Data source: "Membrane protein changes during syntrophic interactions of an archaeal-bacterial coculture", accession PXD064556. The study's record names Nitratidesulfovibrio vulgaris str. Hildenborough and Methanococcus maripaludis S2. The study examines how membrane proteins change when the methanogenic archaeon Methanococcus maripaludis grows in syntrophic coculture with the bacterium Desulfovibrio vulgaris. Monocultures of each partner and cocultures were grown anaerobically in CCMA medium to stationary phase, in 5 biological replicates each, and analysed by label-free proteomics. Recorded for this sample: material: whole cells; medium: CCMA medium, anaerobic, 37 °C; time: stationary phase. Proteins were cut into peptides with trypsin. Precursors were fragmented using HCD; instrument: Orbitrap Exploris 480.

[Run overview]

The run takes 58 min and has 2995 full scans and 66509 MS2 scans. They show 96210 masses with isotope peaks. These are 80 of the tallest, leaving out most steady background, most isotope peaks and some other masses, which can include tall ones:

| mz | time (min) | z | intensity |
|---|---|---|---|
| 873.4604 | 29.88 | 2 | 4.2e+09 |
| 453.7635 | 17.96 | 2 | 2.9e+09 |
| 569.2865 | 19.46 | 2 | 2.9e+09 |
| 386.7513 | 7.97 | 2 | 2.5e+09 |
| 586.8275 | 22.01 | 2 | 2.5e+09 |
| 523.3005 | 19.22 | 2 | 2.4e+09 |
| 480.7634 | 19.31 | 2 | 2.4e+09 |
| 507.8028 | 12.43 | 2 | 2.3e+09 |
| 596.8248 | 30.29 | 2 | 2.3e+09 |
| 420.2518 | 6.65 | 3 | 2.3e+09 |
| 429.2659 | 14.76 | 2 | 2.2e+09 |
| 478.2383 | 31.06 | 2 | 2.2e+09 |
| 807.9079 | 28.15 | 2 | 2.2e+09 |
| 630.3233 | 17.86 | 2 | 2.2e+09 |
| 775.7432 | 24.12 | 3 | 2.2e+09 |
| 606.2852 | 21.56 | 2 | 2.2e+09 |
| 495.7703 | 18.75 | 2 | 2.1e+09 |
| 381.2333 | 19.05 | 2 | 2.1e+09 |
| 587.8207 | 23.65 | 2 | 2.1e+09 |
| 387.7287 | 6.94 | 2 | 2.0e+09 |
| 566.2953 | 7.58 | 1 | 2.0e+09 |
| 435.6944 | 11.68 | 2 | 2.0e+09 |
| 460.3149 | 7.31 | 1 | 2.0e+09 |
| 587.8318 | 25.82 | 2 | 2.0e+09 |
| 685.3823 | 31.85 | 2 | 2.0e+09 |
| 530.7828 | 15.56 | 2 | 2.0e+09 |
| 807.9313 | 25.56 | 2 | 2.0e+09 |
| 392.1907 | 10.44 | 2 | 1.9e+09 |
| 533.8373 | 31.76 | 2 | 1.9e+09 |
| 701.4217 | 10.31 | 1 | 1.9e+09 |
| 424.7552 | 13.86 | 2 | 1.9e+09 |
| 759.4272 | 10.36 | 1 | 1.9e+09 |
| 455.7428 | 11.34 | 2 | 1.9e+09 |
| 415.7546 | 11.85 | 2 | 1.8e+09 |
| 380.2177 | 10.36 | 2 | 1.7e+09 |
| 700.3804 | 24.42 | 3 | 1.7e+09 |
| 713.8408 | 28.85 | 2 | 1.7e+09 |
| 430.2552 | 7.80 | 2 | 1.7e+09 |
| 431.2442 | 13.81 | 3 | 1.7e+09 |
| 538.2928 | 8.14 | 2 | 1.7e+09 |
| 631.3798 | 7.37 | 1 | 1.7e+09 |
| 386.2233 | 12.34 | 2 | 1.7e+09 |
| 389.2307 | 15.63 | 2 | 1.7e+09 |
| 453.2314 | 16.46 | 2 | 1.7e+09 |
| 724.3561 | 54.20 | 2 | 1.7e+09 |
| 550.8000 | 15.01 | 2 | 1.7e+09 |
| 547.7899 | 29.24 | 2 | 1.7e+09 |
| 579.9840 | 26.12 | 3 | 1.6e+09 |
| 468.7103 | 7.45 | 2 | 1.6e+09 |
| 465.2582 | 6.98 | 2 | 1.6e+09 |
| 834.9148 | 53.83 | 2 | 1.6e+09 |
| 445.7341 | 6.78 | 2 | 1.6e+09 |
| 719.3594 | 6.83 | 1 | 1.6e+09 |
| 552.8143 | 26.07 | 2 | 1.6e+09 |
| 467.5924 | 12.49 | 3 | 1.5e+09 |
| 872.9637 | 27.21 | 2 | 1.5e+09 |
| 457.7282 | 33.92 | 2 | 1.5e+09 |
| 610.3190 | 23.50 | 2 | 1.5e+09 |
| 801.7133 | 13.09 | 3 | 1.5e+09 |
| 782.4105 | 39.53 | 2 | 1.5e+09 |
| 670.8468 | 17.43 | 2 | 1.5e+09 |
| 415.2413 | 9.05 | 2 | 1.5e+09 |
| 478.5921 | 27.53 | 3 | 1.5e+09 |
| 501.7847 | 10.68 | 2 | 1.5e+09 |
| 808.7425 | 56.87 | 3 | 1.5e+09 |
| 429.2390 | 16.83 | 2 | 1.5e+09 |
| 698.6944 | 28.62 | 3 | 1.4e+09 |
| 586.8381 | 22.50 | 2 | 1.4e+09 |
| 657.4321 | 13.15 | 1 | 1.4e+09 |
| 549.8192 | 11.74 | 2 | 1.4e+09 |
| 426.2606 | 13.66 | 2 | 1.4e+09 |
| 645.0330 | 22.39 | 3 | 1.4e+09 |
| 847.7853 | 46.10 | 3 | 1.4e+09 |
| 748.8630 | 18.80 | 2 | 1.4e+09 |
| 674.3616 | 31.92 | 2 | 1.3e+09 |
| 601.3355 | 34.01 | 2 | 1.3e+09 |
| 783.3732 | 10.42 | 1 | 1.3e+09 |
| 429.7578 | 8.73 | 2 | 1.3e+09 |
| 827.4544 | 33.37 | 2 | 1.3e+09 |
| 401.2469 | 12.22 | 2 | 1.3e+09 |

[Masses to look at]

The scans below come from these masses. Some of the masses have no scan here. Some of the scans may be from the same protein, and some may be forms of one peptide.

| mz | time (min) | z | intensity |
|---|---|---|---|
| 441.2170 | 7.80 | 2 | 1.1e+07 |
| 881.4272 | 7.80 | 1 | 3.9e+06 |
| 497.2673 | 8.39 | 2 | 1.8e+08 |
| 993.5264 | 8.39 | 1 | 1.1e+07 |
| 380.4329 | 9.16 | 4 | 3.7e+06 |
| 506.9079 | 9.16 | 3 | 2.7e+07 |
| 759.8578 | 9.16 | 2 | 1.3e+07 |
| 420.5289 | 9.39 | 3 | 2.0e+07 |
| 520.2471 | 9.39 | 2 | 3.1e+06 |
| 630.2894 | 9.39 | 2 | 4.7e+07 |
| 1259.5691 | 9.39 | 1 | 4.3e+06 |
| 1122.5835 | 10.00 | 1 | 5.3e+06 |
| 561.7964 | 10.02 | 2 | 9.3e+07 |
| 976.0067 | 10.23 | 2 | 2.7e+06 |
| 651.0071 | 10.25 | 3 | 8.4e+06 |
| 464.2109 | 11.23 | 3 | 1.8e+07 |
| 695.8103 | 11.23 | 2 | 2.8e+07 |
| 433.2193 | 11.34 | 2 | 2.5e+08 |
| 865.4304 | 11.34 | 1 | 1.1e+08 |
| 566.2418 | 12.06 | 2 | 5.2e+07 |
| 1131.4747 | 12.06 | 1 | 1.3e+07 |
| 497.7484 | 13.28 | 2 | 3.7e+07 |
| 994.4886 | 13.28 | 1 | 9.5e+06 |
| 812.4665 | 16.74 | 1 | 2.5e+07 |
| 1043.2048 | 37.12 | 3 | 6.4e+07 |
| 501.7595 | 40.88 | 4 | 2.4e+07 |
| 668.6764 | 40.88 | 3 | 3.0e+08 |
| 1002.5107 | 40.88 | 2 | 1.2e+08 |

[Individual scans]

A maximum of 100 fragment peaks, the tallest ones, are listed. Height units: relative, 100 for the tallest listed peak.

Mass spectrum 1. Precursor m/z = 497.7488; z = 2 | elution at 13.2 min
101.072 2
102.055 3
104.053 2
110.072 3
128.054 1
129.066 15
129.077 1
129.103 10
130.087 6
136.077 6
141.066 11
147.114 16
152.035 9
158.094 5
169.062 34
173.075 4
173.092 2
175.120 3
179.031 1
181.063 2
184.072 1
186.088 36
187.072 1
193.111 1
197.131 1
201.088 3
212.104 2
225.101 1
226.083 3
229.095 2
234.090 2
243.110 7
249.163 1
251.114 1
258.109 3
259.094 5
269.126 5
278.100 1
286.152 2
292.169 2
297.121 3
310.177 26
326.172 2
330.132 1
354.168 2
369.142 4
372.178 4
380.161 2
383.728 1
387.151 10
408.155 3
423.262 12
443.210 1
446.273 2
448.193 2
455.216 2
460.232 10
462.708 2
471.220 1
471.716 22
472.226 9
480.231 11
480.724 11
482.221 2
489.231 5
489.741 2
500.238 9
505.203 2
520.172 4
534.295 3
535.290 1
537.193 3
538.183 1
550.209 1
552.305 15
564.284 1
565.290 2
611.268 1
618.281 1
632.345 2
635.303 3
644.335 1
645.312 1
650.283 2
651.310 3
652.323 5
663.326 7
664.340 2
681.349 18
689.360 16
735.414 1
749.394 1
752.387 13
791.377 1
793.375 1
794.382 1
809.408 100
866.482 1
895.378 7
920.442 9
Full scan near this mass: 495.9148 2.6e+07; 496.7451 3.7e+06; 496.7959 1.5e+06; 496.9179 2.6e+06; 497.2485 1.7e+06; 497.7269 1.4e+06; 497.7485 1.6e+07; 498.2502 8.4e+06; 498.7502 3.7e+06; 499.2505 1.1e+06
Explained peaks:
mz,ion
147.114,y1 +K
310.177,y2 +Y
423.262,y3 +L
552.305,y4 +E
681.349,y5 +E
752.387,y6 +A
809.408,y7 +G
186.088,b2 +GQ
243.110,b3 +G
129.103,y1-H2O
130.087,y1-NH3
292.169,y2-H2O
534.295,y4-H2O
920.442,y8-NH3
460.232,y8-H2O(2+)
169.062,b2-NH3
225.101,b3-H2O
226.083,b3-NH3
297.121,b4-NH3
158.094,a2
489.231,prec-NH3(2+)
129.066,internal GA
173.092,internal AE-CO
201.088,internal AE
258.109,internal GAE
259.094,internal EE
330.132,internal AEE
354.168,internal EEL-H2O
372.178,internal EEL
387.151,internal GAEE
101.072,imm(Q)
102.055,imm(E)
136.077,imm(Y)
Rank 1: GQGAEELYK
Conf.: near certain
Source protein: Cytochrome c-553 (cyf, P04032, Nitratidesulfovibrio vulgaris)

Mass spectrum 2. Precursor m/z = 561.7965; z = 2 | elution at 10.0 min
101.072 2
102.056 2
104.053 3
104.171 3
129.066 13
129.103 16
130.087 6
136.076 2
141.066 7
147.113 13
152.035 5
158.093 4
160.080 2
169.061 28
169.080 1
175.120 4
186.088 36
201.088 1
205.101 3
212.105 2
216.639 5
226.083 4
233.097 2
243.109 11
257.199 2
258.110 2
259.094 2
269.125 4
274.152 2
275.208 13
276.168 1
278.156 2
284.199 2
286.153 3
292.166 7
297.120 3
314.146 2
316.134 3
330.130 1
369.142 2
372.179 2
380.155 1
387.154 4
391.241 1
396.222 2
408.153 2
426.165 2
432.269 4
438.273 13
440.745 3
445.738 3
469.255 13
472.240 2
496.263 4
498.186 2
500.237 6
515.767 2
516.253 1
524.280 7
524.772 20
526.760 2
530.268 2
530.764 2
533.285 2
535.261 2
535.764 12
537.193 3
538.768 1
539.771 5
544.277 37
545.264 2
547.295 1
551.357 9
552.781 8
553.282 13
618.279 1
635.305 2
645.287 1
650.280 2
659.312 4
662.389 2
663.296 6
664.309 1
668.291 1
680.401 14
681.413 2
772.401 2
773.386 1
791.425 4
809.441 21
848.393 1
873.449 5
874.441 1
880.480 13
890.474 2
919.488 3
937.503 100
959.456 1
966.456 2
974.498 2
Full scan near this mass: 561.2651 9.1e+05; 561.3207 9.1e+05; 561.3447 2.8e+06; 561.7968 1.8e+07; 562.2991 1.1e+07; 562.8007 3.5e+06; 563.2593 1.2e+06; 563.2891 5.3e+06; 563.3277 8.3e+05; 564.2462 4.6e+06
Against scan 1, the neutral mass is about 128.10 Da heavier. The peaks in common include scan 1's b2, b3 and y1. Moved by the same mass: scan 1's y2 to 438.273 (y3 here), y3 to 551.357 (y4 here), y4 to 680.401 (y5 here), y5 to 809.441 (y6 here), y6 to 880.480 (y7 here).
Explained peaks:
mz,ion
147.113,y1 +K
275.208,y2 +K
438.273,y3 +Y
551.357,y4 +L
680.401,y5 +E
809.441,y6 +E
880.480,y7 +A
440.745,y7(2+)
937.503,y8 +G
469.255,y8(2+)
533.285,y9(2+) +Q
186.088,b2 +GQ
243.109,b3 +G
314.146,b4 +A
129.103,y1-H2O
130.087,y1-NH3
257.199,y2-H2O
662.389,y5-H2O
791.425,y6-H2O
396.222,y6-H2O(2+)
919.488,y8-H2O
524.280,y9-H2O(2+)
524.772,y9-NH3(2+)
169.061,b2-NH3
226.083,b3-NH3
297.120,b4-NH3
426.165,b5-NH3
668.291,b7-NH3
959.456,b9-NH3
158.093,a2
286.153,a4
553.282,prec-NH3(2+)
129.066,internal GA
201.088,internal AE
258.110,internal GAE
259.094,internal EE
292.166,internal YK
330.130,internal AEE
372.179,internal EEL
387.154,internal GAEE
101.072,imm(Q)
102.056,imm(E)
136.076,imm(Y)
Rank 1: GQGAEELYKK
Conf.: near certain
Source protein: Cytochrome c-553 (cyf, P04032, Nitratidesulfovibrio vulgaris)

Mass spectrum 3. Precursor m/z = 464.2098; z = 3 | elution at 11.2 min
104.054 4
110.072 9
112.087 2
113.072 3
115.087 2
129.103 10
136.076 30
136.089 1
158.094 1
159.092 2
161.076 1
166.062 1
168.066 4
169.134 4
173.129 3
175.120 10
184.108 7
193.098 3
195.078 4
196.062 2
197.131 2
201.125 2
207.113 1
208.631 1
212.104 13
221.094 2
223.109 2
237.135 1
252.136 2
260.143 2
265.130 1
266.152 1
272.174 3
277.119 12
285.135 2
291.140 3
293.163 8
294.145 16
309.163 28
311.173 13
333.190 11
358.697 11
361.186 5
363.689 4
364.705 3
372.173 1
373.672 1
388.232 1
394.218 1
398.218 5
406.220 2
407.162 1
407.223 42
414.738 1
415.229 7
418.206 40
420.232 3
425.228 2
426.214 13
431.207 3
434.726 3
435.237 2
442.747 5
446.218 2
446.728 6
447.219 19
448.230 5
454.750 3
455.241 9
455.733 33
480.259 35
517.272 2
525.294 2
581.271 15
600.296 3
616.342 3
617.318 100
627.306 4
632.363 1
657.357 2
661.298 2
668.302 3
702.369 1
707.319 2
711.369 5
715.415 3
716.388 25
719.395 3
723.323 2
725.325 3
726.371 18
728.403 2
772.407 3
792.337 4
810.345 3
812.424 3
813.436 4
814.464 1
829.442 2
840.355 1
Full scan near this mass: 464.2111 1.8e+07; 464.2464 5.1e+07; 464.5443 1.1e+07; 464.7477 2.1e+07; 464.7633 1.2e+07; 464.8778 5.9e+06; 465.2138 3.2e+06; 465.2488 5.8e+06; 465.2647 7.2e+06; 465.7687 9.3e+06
Explained peaks:
mz,ion
175.120,y1 +R
361.186,y3 +GE
418.206,y4 +G
581.271,y5 +Y
291.140,y5(2+)
668.302,y6 +S
725.325,y7 +G
840.355,y8 +D
260.143,b2 +MK
723.323,b7
810.345,b8 +S
158.094,y1-NH3
707.319,y7-H2O
792.337,b8-H2O
104.054,imm(M)
112.087,imm(R-NH3)
136.076,imm(Y)
Rank 1: MKGYADGSYGGER
Conf.: near certain
Source protein: Cytochrome c-553 (cyf, P04032, Nitratidesulfovibrio vulgaris)
Further peaks fit a co-eluting peptide: NPVHFGTR (2+, m/z 464.25): b2 212.104, b3 311.173, y3 333.190, b4 448.230, y4 480.259, y5 617.318, y6 716.388, y7 813.436

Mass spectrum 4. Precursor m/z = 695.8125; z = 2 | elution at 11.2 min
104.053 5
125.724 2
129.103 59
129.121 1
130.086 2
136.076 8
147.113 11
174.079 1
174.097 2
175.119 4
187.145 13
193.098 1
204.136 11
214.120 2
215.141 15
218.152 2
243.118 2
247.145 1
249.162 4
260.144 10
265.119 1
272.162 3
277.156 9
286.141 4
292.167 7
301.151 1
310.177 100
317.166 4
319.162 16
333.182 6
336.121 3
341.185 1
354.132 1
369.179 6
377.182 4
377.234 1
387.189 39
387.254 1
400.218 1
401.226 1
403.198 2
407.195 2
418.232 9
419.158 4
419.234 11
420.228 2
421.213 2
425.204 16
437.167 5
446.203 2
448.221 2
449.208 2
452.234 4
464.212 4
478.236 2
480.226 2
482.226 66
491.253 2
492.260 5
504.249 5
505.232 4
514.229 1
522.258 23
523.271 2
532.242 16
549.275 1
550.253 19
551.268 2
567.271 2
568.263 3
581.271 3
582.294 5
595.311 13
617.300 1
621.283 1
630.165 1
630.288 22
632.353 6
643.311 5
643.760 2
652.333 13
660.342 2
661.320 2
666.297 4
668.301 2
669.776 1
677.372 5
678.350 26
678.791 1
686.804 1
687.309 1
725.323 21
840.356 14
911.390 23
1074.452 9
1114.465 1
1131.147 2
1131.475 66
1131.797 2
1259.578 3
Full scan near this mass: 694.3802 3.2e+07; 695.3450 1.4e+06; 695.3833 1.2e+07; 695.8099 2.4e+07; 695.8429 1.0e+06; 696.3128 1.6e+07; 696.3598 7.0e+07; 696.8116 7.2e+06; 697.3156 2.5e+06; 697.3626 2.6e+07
The same neutral mass as scan 3, in a different charge state and at about the same time. Shared peaks include scan 3's b2, y1, y5, y6, y7 and y8.
Explained peaks:
mz,ion
175.119,y1 +R
581.271,y5
668.301,y6 +S
725.323,y7 +G
840.356,y8 +D
911.390,y9 +A
1074.452,y10 +Y
1131.475,y11 +G
1259.578,y12 +K
630.288,y12(2+)
260.144,b2 +MK
317.166,b3 +G
480.226,b4 +Y
551.268,b5 +A
666.297,b6 +D
621.283,y12-H2O(2+)
243.118,b2-NH3
452.234,a4
523.271,a5
686.804,prec-H2O(2+)
420.228,internal KGYA
104.053,imm(M)
136.076,imm(Y)
687.309,prec-H2O(2+) 13C
Rank 1: MKGYADGSYGGER
Conf.: near certain
Source protein: Cytochrome c-553 (cyf, P04032, Nitratidesulfovibrio vulgaris)

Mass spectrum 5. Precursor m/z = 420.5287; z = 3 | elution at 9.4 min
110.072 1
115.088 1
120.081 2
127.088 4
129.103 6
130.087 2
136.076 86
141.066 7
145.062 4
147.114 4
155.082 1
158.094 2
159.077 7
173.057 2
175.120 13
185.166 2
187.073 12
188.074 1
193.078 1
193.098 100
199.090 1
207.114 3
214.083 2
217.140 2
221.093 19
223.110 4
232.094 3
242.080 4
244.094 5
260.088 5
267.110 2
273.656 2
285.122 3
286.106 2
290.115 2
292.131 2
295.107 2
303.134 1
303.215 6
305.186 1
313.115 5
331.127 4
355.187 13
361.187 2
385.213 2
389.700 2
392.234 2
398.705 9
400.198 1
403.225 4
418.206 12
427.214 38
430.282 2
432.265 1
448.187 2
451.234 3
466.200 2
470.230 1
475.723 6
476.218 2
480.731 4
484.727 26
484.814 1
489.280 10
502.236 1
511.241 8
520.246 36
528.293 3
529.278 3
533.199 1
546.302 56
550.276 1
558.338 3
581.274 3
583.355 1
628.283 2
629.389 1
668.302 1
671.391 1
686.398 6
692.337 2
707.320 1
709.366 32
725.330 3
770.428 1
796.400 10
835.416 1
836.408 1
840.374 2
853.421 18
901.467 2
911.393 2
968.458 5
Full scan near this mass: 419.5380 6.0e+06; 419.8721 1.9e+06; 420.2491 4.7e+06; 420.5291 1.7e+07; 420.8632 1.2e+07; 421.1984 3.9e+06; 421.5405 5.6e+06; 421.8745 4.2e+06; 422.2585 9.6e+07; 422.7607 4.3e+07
Explained peaks:
mz,ion
147.114,y1 +K
303.215,y2 +R
489.280,y4 +GE
546.302,y5 +G
273.656,y5(2+)
709.366,y6 +Y
355.187,y6(2+)
796.400,y7 +S
398.705,y7(2+)
853.421,y8 +G
427.214,y8(2+)
484.727,y9(2+) +D
520.246,y10(2+) +A
221.093,b2 +GY
292.131,b3 +A
129.103,y1-H2O
130.087,y1-NH3
528.293,y5-H2O
529.278,y5-NH3
692.337,y6-NH3
389.700,y7-H2O(2+)
835.416,y8-H2O
418.206,y8-H2O(2+)
475.723,y9-H2O(2+)
476.218,y9-NH3(2+)
511.241,y10-H2O(2+)
533.199,b6-H2O
193.098,a2
145.062,internal GS
159.077,internal AD-CO
173.057,internal DG
187.073,internal AD
242.080,internal DGS-H2O
244.094,internal ADG
260.088,internal DGS
331.127,internal ADGS
400.198,internal GGER
136.076,imm(Y)
188.074,internal AD 13C
Rank 1: GYADGSYGGERK
Conf.: near certain
Source protein: Cytochrome c-553 (cyf, P04032, Nitratidesulfovibrio vulgaris)

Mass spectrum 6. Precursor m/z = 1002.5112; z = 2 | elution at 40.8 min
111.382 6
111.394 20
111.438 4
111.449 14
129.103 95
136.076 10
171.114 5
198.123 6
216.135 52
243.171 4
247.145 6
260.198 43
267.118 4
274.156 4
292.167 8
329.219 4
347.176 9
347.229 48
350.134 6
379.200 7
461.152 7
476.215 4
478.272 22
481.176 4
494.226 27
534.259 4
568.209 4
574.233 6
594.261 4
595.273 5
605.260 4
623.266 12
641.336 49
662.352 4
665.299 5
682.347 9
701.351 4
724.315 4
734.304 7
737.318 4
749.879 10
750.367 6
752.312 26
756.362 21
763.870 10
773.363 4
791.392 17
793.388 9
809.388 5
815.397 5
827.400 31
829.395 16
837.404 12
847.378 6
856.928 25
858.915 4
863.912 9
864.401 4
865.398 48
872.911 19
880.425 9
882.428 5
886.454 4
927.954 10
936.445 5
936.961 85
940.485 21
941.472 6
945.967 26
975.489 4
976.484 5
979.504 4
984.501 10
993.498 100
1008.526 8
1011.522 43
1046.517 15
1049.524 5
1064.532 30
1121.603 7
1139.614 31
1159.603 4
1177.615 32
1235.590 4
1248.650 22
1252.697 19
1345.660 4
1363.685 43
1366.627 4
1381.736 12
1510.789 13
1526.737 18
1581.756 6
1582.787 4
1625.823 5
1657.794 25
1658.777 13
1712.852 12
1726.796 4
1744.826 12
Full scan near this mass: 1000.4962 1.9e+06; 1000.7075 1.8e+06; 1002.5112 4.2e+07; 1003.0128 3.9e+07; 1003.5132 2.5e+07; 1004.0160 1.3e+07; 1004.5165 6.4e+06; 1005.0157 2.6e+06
Explained peaks:
mz,ion
260.198,y2 +KL
347.229,y3 +S
478.272,y4 +M
641.336,y5 +Y
756.362,y6 +D
827.400,y7 +A
940.485,y8 +L
1011.522,y9 +A
1139.614,y10 +K
1252.697,y11 +L
1381.736,y12 +E
1510.789,y13 +E
1625.823,y14 +D
1712.852,y15 +S
856.928,y15(2+)
292.167,b2 +KY
379.200,b3 +S
494.226,b4 +D
623.266,b5 +E
752.312,b6 +E
865.398,b7 +L
993.498,b8 +K
1064.532,b9 +A
1177.615,b10 +L
1248.650,b11 +A
1363.685,b12 +D
682.347,b12(2+)
1526.737,b13 +Y
763.870,b13(2+)
1657.794,b14 +M
829.395,b14(2+)
1744.826,b15 +S
872.911,b15(2+)
936.961,b16(2+) +K
243.171,y2-NH3
329.219,y3-H2O
809.388,y7-H2O
1121.603,y10-H2O
274.156,b2-H2O
476.215,b4-H2O
605.260,b5-H2O
734.304,b6-H2O
847.378,b7-H2O
975.489,b8-H2O
1046.517,b9-H2O
1159.603,b10-H2O
1345.660,b12-H2O
1726.796,b15-H2O
863.912,b15-H2O(2+)
864.401,b15-NH3(2+)
927.954,b16-H2O(2+)
595.273,a5
724.315,a6
837.404,a7
198.123,internal SK-H2O
216.135,internal SK
347.176,internal MSK
350.134,internal ADY
461.152,internal SDEE
481.176,internal ADYM
136.076,imm(Y)
Rank 1: KYSDEELKALADYMSKL
Conf.: near certain
Source protein: Cytochrome c-553 (cyf, P04032, Nitratidesulfovibrio vulgaris)

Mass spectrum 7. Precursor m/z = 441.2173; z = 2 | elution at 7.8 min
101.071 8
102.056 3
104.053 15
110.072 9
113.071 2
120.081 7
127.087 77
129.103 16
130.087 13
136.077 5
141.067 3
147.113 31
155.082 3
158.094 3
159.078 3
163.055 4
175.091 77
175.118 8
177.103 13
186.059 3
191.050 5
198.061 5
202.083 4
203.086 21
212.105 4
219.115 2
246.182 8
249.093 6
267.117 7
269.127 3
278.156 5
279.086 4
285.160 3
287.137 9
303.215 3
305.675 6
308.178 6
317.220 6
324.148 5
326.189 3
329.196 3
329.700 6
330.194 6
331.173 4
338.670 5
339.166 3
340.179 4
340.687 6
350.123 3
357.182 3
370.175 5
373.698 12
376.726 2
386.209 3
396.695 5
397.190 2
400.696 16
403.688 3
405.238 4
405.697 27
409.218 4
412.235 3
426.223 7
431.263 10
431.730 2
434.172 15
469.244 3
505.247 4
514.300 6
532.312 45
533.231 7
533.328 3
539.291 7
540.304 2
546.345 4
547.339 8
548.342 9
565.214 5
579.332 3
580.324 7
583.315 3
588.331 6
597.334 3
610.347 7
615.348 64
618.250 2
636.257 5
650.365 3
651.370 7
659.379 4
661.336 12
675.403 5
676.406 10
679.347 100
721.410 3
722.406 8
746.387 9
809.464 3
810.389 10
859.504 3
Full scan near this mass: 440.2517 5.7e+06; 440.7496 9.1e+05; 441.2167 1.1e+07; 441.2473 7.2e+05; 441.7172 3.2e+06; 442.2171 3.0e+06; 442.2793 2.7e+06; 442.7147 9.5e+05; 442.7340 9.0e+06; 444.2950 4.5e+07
Explained peaks:
mz,ion
147.113,y1 +K
246.182,y2 +V
317.220,y3 +A
431.263,y4 +N
532.312,y5 +T
679.347,y6 +M(ox)
340.179,y6(2+)
810.389,y7 +M
405.697,y7(2+)
203.086,b2 +AM
350.123,b3 +M(ox)
565.214,b5 +TN
636.257,b6 +A
129.103,y1-H2O
130.087,y1-NH3
514.300,y5-H2O
615.348,y6-CH4SO
661.336,y6-H2O
308.178,y6-CH4SO(2+)
331.173,y6-H2O(2+)
746.387,y7-CH4SO
373.698,y7-CH4SO(2+)
396.695,y7-H2O(2+)
175.091,a2
409.218,prec-CH4SO(2+)
249.093,internal M(ox)T
269.127,internal TNA-H2O
279.086,internal MM(ox)
285.160,internal NAV
287.137,internal TNA
434.172,internal M(ox)TNA
104.053,imm(M)
Rank 1: AMM(ox)TNAVK
Conf.: near certain
Source protein: Cytochrome c-553 (cyf, P04032, Nitratidesulfovibrio vulgaris)

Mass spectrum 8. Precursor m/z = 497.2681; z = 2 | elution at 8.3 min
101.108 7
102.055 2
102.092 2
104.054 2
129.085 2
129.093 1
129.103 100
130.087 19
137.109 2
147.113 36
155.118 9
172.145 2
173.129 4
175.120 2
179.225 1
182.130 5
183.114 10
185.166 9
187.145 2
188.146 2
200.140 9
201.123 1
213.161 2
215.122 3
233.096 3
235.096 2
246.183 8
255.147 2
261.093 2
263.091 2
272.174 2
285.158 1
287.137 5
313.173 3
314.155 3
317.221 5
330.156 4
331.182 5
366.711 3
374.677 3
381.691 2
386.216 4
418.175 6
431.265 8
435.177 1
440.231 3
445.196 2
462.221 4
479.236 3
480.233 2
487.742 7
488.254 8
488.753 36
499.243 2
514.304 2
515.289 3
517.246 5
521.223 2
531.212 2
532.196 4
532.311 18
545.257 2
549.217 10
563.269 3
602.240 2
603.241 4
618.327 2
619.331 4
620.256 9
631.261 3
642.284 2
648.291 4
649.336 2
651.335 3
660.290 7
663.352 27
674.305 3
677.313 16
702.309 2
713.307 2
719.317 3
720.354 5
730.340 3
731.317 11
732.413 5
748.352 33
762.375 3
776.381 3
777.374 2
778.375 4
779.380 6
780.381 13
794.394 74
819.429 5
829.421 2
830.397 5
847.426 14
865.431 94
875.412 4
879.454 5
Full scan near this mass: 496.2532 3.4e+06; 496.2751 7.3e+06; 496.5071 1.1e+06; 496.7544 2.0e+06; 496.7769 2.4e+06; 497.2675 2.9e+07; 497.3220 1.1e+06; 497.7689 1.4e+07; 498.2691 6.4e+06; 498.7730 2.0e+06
Compared with scan 7, this peptide measures about 112.10 Da heavier. Shared peaks include scan 7's y1, y2, y3, y4 and y5. Moved by the same mass: scan 7's b3 to 462.221 (b4 here), b5 to 677.313 (b6 here), b6 to 748.352 (b7 here).
Explained peaks:
mz,ion
147.113,y1 +K
246.183,y2 +V
317.221,y3 +A
431.265,y4 +N
532.311,y5 +T
663.352,y6 +M
794.394,y7 +M
865.431,y8 +A
200.140,b2 +KA
331.182,b3 +M
462.221,b4 +M
563.269,b5 +T
677.313,b6 +N
748.352,b7 +A
374.677,b7(2+)
847.426,b8 +V
129.103,y1-H2O
130.087,y1-NH3
514.304,y5-H2O
515.289,y5-NH3
776.381,y7-H2O
777.374,y7-NH3
182.130,b2-H2O
183.114,b2-NH3
313.173,b3-H2O
314.155,b3-NH3
445.196,b4-NH3
545.257,b5-H2O
660.290,b6-NH3
330.156,b6-H2O(2+)
730.340,b7-H2O
731.317,b7-NH3
830.397,b8-NH3
101.108,a1
172.145,a2
720.354,a7
819.429,a8
488.753,prec-NH3(2+)
233.096,internal MT
235.096,internal MM-CO
263.091,internal MM
285.158,internal NAV
287.137,internal TNA
418.175,internal MTNA
435.177,internal AMMT
104.054,imm(M)
Rank 1: KAMMTNAVK
Conf.: near certain
Source protein: Cytochrome c-553 (cyf, P04032, Nitratidesulfovibrio vulgaris)

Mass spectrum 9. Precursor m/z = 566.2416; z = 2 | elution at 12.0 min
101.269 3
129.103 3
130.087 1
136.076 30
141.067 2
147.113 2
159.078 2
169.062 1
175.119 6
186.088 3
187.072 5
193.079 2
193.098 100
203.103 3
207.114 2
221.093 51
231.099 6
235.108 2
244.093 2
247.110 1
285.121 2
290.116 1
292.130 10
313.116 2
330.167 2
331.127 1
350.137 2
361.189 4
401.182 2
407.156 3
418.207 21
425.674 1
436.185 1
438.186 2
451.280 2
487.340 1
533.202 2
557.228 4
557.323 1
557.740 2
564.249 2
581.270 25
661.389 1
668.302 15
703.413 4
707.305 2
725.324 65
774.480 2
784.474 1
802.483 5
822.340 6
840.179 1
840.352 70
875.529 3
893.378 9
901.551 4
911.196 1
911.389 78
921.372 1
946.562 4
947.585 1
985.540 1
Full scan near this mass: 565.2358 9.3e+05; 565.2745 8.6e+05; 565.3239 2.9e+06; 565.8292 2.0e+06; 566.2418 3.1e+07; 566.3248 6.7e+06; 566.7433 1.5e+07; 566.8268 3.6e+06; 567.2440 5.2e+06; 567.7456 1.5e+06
Relative to scan 5, this peptide measures about 128.10 Da lighter. The peaks in common include scan 5's b2 and b3. Shifted by that mass: scan 5's y2 to 175.119 (y1 here), y4 to 361.189 (y3 here), y5 to 418.207 (y4 here), y6 to 581.270 (y5 here), y7 to 668.302 (y6 here).
Explained peaks:
mz,ion
175.119,y1 +R
361.189,y3 +GE
418.207,y4 +G
581.270,y5 +Y
668.302,y6 +S
725.324,y7 +G
840.352,y8 +D
911.389,y9 +A
221.093,b2 +GY
292.130,b3 +A
407.156,b4 +D
401.182,y4-NH3
564.249,y5-NH3
822.340,y8-H2O
893.378,y9-H2O
533.202,b6-H2O
193.098,a2
159.078,internal AD-CO
187.072,internal AD
207.114,internal YA-CO
235.108,internal YA
244.093,internal ADG
331.127,internal ADGS
350.137,internal YAD
136.076,imm(Y)
Rank 1: GYADGSYGGER
Conf.: near certain
Source protein: Cytochrome c-553 (cyf, P04032, Nitratidesulfovibrio vulgaris)
Further peaks fit a co-eluting peptide: TEVVTDRLAK (2+, m/z 566.32): y1 147.113, b2 231.099, b3 330.167, y4 487.340, y6 703.413, y7 802.483, y8 901.551, b9 985.540

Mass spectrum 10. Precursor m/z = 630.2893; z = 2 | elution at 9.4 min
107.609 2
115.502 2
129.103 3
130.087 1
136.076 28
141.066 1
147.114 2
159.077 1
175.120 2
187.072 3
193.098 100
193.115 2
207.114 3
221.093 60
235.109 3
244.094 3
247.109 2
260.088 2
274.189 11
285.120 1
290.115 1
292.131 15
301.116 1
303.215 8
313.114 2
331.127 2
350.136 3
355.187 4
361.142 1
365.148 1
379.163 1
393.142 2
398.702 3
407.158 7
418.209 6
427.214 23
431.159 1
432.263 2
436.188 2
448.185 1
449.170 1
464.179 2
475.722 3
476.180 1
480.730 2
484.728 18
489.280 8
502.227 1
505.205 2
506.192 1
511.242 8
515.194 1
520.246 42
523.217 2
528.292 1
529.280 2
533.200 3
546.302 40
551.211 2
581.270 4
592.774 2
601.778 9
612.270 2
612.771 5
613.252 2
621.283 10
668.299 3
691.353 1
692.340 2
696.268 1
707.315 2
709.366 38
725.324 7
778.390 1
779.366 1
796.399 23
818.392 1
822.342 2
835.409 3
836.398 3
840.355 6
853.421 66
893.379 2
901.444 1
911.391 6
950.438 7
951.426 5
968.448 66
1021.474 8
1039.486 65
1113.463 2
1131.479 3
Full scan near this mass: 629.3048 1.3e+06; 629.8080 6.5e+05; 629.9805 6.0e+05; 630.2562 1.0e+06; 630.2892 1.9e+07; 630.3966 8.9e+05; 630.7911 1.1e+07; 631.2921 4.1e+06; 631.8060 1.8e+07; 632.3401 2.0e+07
Same neutral mass as scan 5, at another charge and at about the same time. The peaks in common include scan 5's y6, y6(2+), y7, y7(2+), y8, y8(2+), y9(2+) and y10(2+).
Explained peaks:
mz,ion
147.114,y1 +K
303.215,y2 +R
432.263,y3 +E
489.280,y4 +G
546.302,y5 +G
709.366,y6 +Y
355.187,y6(2+)
796.399,y7 +S
398.702,y7(2+)
853.421,y8 +G
427.214,y8(2+)
968.448,y9 +D
484.728,y9(2+)
1039.486,y10 +A
520.246,y10(2+)
601.778,y11(2+) +Y
221.093,b2 +GY
292.131,b3 +A
407.158,b4 +D
464.179,b5 +G
551.211,b6 +S
1113.463,b11
129.103,y1-H2O
130.087,y1-NH3
528.292,y5-H2O
529.280,y5-NH3
691.353,y6-H2O
692.340,y6-NH3
778.390,y7-H2O
779.366,y7-NH3
835.409,y8-H2O
836.398,y8-NH3
418.209,y8-H2O(2+)
950.438,y9-H2O
951.426,y9-NH3
475.722,y9-H2O(2+)
1021.474,y10-H2O
511.242,y10-H2O(2+)
592.774,y11-H2O(2+)
533.200,b6-H2O
696.268,b7-H2O
193.098,a2
379.163,a4
523.217,a6
621.283,prec-H2O(2+)
159.077,internal AD-CO
187.072,internal AD
207.114,internal YA-CO
235.109,internal YA
244.094,internal ADG
260.088,internal DGS
331.127,internal ADGS
350.136,internal YAD
365.148,internal GSYG
136.076,imm(Y)
Rank 1: GYADGSYGGERK
Conf.: near certain
Source protein: Cytochrome c-553 (cyf, P04032, Nitratidesulfovibrio vulgaris)

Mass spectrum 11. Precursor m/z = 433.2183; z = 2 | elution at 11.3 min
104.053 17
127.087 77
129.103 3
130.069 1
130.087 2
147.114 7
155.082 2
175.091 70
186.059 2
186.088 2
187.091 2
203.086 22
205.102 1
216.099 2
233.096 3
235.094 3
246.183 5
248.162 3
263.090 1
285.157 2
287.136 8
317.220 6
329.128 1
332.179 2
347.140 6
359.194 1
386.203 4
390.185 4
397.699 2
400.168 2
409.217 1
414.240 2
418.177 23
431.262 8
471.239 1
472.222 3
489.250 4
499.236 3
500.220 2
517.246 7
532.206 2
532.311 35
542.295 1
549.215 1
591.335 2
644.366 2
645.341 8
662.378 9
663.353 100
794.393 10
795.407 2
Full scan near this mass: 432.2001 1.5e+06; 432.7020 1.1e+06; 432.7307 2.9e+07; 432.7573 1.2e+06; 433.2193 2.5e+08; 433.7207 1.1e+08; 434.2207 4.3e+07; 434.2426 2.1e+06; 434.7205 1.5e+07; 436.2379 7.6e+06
Against scan 7, this peptide measures about 16.00 Da lighter. Shared peaks include scan 7's b2, y1, y2, y3, y4 and y5. Shifted by that mass, divided by the ion's charge: that scan's b5 to 549.215, y6 to 663.353, y6(2+) to 332.179, y7 to 794.393, y7(2+) to 397.699.
Explained peaks:
mz,ion
147.114,y1 +K
246.183,y2 +V
317.220,y3 +A
431.262,y4 +N
532.311,y5 +T
663.353,y6 +M
332.179,y6(2+)
794.393,y7 +M
397.699,y7(2+)
203.086,b2 +AM
549.215,b5 +MTN
129.103,y1-H2O
130.087,y1-NH3
414.240,y4-NH3
645.341,y6-H2O
175.091,a2
186.088,internal NA
205.102,internal MT-CO
216.099,internal TN
233.096,internal MT
235.094,internal MM-CO
263.090,internal MM
285.157,internal NAV
287.136,internal TNA
329.128,internal MTN-H2O
347.140,internal MTN
386.203,internal TNAV
418.177,internal MTNA
104.053,imm(M)
Rank 1: AMMTNAVK
Conf.: near certain
Source protein: Cytochrome c-553 (cyf, P04032, Nitratidesulfovibrio vulgaris)

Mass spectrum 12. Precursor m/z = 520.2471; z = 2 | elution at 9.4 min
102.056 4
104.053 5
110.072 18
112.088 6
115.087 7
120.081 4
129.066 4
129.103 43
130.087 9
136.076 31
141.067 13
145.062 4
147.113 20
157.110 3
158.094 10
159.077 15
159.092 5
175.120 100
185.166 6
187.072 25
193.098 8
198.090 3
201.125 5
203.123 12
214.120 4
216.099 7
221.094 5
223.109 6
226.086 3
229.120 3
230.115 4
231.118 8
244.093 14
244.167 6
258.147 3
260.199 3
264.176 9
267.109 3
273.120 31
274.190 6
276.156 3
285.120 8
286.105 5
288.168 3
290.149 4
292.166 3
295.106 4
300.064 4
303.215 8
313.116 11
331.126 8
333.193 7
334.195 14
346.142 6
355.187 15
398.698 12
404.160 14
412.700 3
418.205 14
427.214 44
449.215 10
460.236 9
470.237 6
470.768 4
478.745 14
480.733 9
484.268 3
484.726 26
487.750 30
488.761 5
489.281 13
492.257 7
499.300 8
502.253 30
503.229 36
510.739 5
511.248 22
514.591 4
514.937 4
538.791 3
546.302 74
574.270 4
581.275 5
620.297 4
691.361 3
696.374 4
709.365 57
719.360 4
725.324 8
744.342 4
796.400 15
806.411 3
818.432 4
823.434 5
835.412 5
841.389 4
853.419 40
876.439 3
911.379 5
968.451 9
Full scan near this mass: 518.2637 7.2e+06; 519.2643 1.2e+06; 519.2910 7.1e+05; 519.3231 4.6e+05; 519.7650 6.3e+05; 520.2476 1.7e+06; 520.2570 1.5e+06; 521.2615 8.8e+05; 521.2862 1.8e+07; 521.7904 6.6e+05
Relative to scan 10, this peptide measures about 220.08 Da lighter. The two peak together, so the shorter may have broken off the longer in the ion source. Shared peaks include that scan's y6, y6(2+), y7, y7(2+), y8, y8(2+), y9 and y9(2+). Moved by the same mass: that scan's b4 to 187.072 (b2 here), b5 to 244.093 (b3 here), b6 to 331.126 (b4 here).
Explained peaks:
mz,ion
147.113,y1 +K
303.215,y2 +R
489.281,y4 +GE
546.302,y5 +G
709.365,y6 +Y
355.187,y6(2+)
796.400,y7 +S
398.698,y7(2+)
853.419,y8 +G
427.214,y8(2+)
968.451,y9 +D
484.726,y9(2+)
187.072,b2 +AD
244.093,b3 +G
331.126,b4 +S
129.103,y1-H2O
130.087,y1-NH3
691.361,y6-H2O
835.412,y8-H2O
418.205,y8-H2O(2+)
226.086,b3-H2O
313.116,b4-H2O
159.077,a2
216.099,a3
145.062,internal GS
193.098,internal YG-CO
221.094,internal YG
102.056,imm(E)
112.088,imm(R-NH3)
136.076,imm(Y)
Rank 1: ADGSYGGERK
Conf.: near certain
Source protein: Cytochrome c-553 (cyf, P04032, Nitratidesulfovibrio vulgaris)

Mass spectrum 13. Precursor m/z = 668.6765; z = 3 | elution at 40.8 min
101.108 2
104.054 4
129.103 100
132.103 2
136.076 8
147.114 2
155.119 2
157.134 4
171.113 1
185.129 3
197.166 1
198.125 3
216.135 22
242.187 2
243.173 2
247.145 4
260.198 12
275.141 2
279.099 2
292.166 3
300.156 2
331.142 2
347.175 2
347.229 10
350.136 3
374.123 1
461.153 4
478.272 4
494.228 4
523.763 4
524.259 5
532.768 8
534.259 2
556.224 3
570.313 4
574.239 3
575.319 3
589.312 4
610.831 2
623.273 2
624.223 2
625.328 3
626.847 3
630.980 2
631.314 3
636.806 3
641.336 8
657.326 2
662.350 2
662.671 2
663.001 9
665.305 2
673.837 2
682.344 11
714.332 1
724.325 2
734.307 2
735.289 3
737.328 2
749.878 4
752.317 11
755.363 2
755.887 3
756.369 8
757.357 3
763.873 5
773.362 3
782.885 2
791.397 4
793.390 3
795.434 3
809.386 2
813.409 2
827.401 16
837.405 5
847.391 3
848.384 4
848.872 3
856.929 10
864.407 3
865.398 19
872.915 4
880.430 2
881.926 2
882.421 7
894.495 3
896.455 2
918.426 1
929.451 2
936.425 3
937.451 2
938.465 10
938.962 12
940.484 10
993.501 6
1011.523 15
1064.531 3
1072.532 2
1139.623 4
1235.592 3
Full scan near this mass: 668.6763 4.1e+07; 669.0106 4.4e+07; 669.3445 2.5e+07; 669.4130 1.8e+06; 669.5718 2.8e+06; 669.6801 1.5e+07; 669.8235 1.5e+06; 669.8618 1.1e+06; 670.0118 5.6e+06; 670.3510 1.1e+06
Same neutral mass as scan 6, in a different charge state and at about the same time. The peaks in common include scan 6's y4, y5, y6, y7, y8, y9, y10 and y15(2+).
Explained peaks:
mz,ion
132.103,y1 +L
260.198,y2 +K
347.229,y3 +S
478.272,y4 +M
641.336,y5 +Y
756.369,y6 +D
827.401,y7 +A
940.484,y8 +L
1011.523,y9 +A
1139.623,y10 +K
570.313,y10(2+)
813.409,y14(2+)
856.929,y15(2+) +S
938.465,y16(2+) +Y
292.166,b2 +KY
494.228,b4 +SD
623.273,b5 +E
752.317,b6 +E
865.398,b7 +L
993.501,b8 +K
1064.531,b9 +A
532.768,b9(2+)
589.312,b10(2+) +L
682.344,b12(2+) +AD
763.873,b13(2+) +Y
872.915,b15(2+) +MS
242.187,y2-H2O
243.173,y2-NH3
809.386,y7-H2O
929.451,y16-H2O(2+)
275.141,b2-NH3
734.307,b6-H2O
735.289,b6-NH3
847.391,b7-H2O
523.763,b9-H2O(2+)
524.259,b9-NH3(2+)
673.837,b12-NH3(2+)
755.363,b13-NH3(2+)
864.407,b15-NH3(2+)
101.108,a1
837.405,a7
662.671,prec-H2O(3+)
663.001,prec-NH3(3+)
157.134,internal AL-CO
185.129,internal AL
198.125,internal SK-H2O
216.135,internal SK
279.099,internal DY
300.156,internal LAD
347.175,internal MSK
350.136,internal ADY
374.123,internal DEE
461.153,internal SDEE
104.054,imm(M)
136.076,imm(Y)
938.962,y16(2+) 13C
Rank 1: KYSDEELKALADYMSKL
Conf.: near certain
Source protein: Cytochrome c-553 (cyf, P04032, Nitratidesulfovibrio vulgaris)

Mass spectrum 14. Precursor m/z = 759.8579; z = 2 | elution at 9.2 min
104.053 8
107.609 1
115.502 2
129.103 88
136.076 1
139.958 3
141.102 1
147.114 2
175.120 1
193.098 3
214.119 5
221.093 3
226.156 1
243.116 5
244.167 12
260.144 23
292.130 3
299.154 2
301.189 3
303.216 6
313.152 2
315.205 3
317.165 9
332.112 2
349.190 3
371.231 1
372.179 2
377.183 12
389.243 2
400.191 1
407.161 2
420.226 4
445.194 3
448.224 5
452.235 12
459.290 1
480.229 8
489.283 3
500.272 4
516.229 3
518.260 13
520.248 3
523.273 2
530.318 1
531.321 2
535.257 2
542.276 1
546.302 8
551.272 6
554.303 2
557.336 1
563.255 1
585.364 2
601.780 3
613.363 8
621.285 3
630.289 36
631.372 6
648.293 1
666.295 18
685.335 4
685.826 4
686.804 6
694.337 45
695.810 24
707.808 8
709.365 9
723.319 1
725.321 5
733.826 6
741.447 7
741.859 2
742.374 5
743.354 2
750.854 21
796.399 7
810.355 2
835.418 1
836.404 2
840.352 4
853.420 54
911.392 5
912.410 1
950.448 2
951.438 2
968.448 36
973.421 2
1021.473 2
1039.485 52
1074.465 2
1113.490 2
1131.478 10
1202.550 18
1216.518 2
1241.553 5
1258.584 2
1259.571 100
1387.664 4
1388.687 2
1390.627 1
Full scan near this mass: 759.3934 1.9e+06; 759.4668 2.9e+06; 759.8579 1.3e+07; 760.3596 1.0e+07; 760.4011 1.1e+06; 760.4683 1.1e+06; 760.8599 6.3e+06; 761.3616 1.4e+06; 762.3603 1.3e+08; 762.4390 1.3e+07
Relative to scan 4, the neutral mass is about 128.09 Da heavier. The peaks in common include scan 4's b2, b3, b4, b5 and b6. Moved by the same mass: scan 4's y1 to 303.216 (y2 here), y5 to 709.365 (y6 here), y6 to 796.399 (y7 here), y7 to 853.420 (y8 here), y8 to 968.448 (y9 here).
Explained peaks:
mz,ion
147.114,y1 +K
303.216,y2 +R
489.283,y4 +GE
546.302,y5 +G
709.365,y6 +Y
796.399,y7 +S
853.420,y8 +G
968.448,y9 +D
1039.485,y10 +A
520.248,y10(2+)
1202.550,y11 +Y
601.780,y11(2+)
1259.571,y12 +G
630.289,y12(2+)
1387.664,y13 +K
694.337,y13(2+)
260.144,b2 +MK
317.165,b3 +G
480.229,b4 +Y
551.272,b5 +A
666.295,b6 +D
723.319,b7 +G
810.355,b8 +S
973.421,b9 +Y
686.804,b13(2+)
129.103,y1-H2O
1021.473,y10-H2O
1241.553,y12-H2O
621.285,y12-H2O(2+)
685.335,y13-H2O(2+)
685.826,y13-NH3(2+)
243.116,b2-NH3
299.154,b3-H2O
452.235,a4
523.273,a5
750.854,prec-H2O(2+)
193.098,internal GY-CO
221.093,internal GY
292.130,internal GYA
349.190,internal KGY
407.161,internal GYAD
420.226,internal KGYA
104.053,imm(M)
136.076,imm(Y)
Rank 1: MKGYADGSYGGERK
Conf.: near certain
Source protein: Cytochrome c-553 (cyf, P04032, Nitratidesulfovibrio vulgaris)

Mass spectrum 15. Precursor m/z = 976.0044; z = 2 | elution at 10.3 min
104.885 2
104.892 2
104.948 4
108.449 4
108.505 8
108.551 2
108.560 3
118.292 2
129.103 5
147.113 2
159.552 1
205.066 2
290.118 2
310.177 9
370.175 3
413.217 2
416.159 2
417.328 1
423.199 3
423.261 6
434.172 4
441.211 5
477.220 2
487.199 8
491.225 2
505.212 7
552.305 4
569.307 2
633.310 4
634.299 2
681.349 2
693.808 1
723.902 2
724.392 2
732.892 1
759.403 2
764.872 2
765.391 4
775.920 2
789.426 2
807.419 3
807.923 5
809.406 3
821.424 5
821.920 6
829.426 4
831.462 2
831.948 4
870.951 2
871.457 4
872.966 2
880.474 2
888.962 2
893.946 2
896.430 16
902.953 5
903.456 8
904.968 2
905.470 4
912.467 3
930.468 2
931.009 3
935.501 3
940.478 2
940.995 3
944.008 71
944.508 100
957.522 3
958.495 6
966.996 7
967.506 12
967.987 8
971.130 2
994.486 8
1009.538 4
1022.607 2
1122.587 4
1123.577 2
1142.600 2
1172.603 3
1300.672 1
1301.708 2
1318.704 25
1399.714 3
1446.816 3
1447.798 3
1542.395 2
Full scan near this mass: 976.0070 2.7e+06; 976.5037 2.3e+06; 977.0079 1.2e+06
Against scan 1, this peptide measures about 956.51 Da heavier. The peaks in common include scan 1's y1, y2, y3, y4, y5 and y7. Moved by the same mass: scan 1's b2 to 1142.600 (b12 here).
Explained peaks:
mz,ion
147.113,y1 +K
310.177,y2 +Y
423.261,y3 +L
552.305,y4 +E
681.349,y5 +E
809.406,y7 +GA
994.486,y9 +GQ
1122.587,y10 +K
1318.704,y12 +PV
1446.816,y13 +K
723.902,y13(2+)
904.968,y17(2+)
940.478,y18(2+) +A
290.118,b3 +AAM(ox)
434.172,b5 +GS
505.212,b6 +A
633.310,b7 +K
829.426,b9 +PV
957.522,b10 +K
1142.600,b12 +GQ
1399.714,b15 +GAE
764.872,b16(2+) +E
821.424,b17(2+) +L
902.953,b18(2+) +Y
129.103,y1-H2O
872.966,y17-CH4SO(2+)
370.175,b5-CH4SO
416.159,b5-H2O
441.211,b6-CH4SO
487.199,b6-H2O
569.307,b7-CH4SO
893.946,b18-H2O(2+)
944.008,prec-CH4SO(2+)
966.996,prec-H2O(2+)
821.920,b17(2+) 13C
903.456,b18(2+) 13C
905.470,y17(2+) 13C
944.508,prec-CH4SO(2+) 13C
967.506,prec-H2O(2+) 13C
Rank 1: AAM(ox)GSAKPVKGQGAEELYK
Conf.: near certain
Source protein: Cytochrome c-553 (cyf, P04032, Nitratidesulfovibrio vulgaris)

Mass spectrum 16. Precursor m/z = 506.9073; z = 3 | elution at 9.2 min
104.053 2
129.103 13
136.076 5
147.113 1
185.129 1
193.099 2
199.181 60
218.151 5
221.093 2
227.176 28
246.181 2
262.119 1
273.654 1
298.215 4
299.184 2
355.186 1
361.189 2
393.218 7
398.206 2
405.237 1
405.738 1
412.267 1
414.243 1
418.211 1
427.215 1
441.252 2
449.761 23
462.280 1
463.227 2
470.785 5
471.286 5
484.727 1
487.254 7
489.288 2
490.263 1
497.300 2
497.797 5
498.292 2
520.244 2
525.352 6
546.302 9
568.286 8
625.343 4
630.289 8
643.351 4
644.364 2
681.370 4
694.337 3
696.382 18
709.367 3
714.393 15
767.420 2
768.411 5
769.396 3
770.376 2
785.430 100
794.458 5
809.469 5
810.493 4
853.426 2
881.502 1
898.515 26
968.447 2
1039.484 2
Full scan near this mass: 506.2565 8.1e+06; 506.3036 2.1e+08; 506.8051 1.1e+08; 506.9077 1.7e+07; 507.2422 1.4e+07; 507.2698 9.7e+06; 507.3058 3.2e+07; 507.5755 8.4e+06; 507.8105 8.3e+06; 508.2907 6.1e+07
Same neutral mass as scan 14, at another charge and at about the same time. Recurring here: that scan's y5, y6, y8, y9, y10, y10(2+), y12(2+) and y13(2+).
Explained peaks:
mz,ion
147.113,y1 +K
546.302,y5
273.654,y5(2+)
709.367,y6 +Y
355.186,y6(2+)
853.426,y8 +GS
427.215,y8(2+)
968.447,y9 +D
484.727,y9(2+)
1039.484,y10 +A
520.244,y10(2+)
630.289,y12(2+) +GY
694.337,y13(2+) +K
463.227,y13(3+)
129.103,y1-H2O
414.243,y3-H2O
418.211,y8-H2O(2+)
104.053,imm(M)
136.076,imm(Y)
Rank 1: MKGYADGSYGGERK
Conf.: very likely
Source protein: Cytochrome c-553 (cyf, P04032, Nitratidesulfovibrio vulgaris)

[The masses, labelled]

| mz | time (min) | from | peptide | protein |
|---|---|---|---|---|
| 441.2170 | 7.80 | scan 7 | AMM(ox)TNAVK | cyf |
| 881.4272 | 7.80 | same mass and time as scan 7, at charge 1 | AMM(ox)TNAVK | cyf |
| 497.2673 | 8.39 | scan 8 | KAMMTNAVK | cyf |
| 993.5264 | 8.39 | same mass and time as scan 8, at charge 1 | KAMMTNAVK | cyf |
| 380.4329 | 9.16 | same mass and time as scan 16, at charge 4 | MKGYADGSYGGERK | cyf |
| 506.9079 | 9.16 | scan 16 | MKGYADGSYGGERK | cyf |
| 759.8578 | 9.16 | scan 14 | MKGYADGSYGGERK | cyf |
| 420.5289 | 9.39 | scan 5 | GYADGSYGGERK | cyf |
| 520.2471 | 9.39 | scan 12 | ADGSYGGERK | cyf |
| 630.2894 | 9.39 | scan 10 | GYADGSYGGERK | cyf |
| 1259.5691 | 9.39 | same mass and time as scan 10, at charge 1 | GYADGSYGGERK | cyf |
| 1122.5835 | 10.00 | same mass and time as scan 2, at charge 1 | GQGAEELYKK | cyf |
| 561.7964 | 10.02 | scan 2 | GQGAEELYKK | cyf |
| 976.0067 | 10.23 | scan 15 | AAM(ox)GSAKPVKGQGAEELYK | cyf |
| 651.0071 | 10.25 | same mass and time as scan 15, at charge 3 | AAM(ox)GSAKPVKGQGAEELYK | cyf |
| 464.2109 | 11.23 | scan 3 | MKGYADGSYGGER | cyf |
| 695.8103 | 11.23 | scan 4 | MKGYADGSYGGER | cyf |
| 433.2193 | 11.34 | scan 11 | AMMTNAVK | cyf |
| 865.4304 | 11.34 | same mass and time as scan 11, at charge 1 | AMMTNAVK | cyf |
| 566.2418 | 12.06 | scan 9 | GYADGSYGGER | cyf |
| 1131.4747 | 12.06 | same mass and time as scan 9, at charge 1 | GYADGSYGGER | cyf |
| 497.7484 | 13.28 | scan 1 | GQGAEELYK | cyf |
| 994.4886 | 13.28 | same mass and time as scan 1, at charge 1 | GQGAEELYK | cyf |
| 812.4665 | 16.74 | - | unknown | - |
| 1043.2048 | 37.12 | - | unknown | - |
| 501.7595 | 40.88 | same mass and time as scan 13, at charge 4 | KYSDEELKALADYMSKL | cyf |
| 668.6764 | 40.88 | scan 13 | KYSDEELKALADYMSKL | cyf |
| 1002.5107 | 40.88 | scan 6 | KYSDEELKALADYMSKL | cyf |

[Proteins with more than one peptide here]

- Scans 1, 2, 3, 4, 5, 6, 7, 8, 9, 10, 11, 12, 13, 14, 15 and 16: 11 peptides of Cytochrome c-553 (cyf, P04032, Nitratidesulfovibrio vulgaris). These scans cover residues 45-103 of its 103 residues.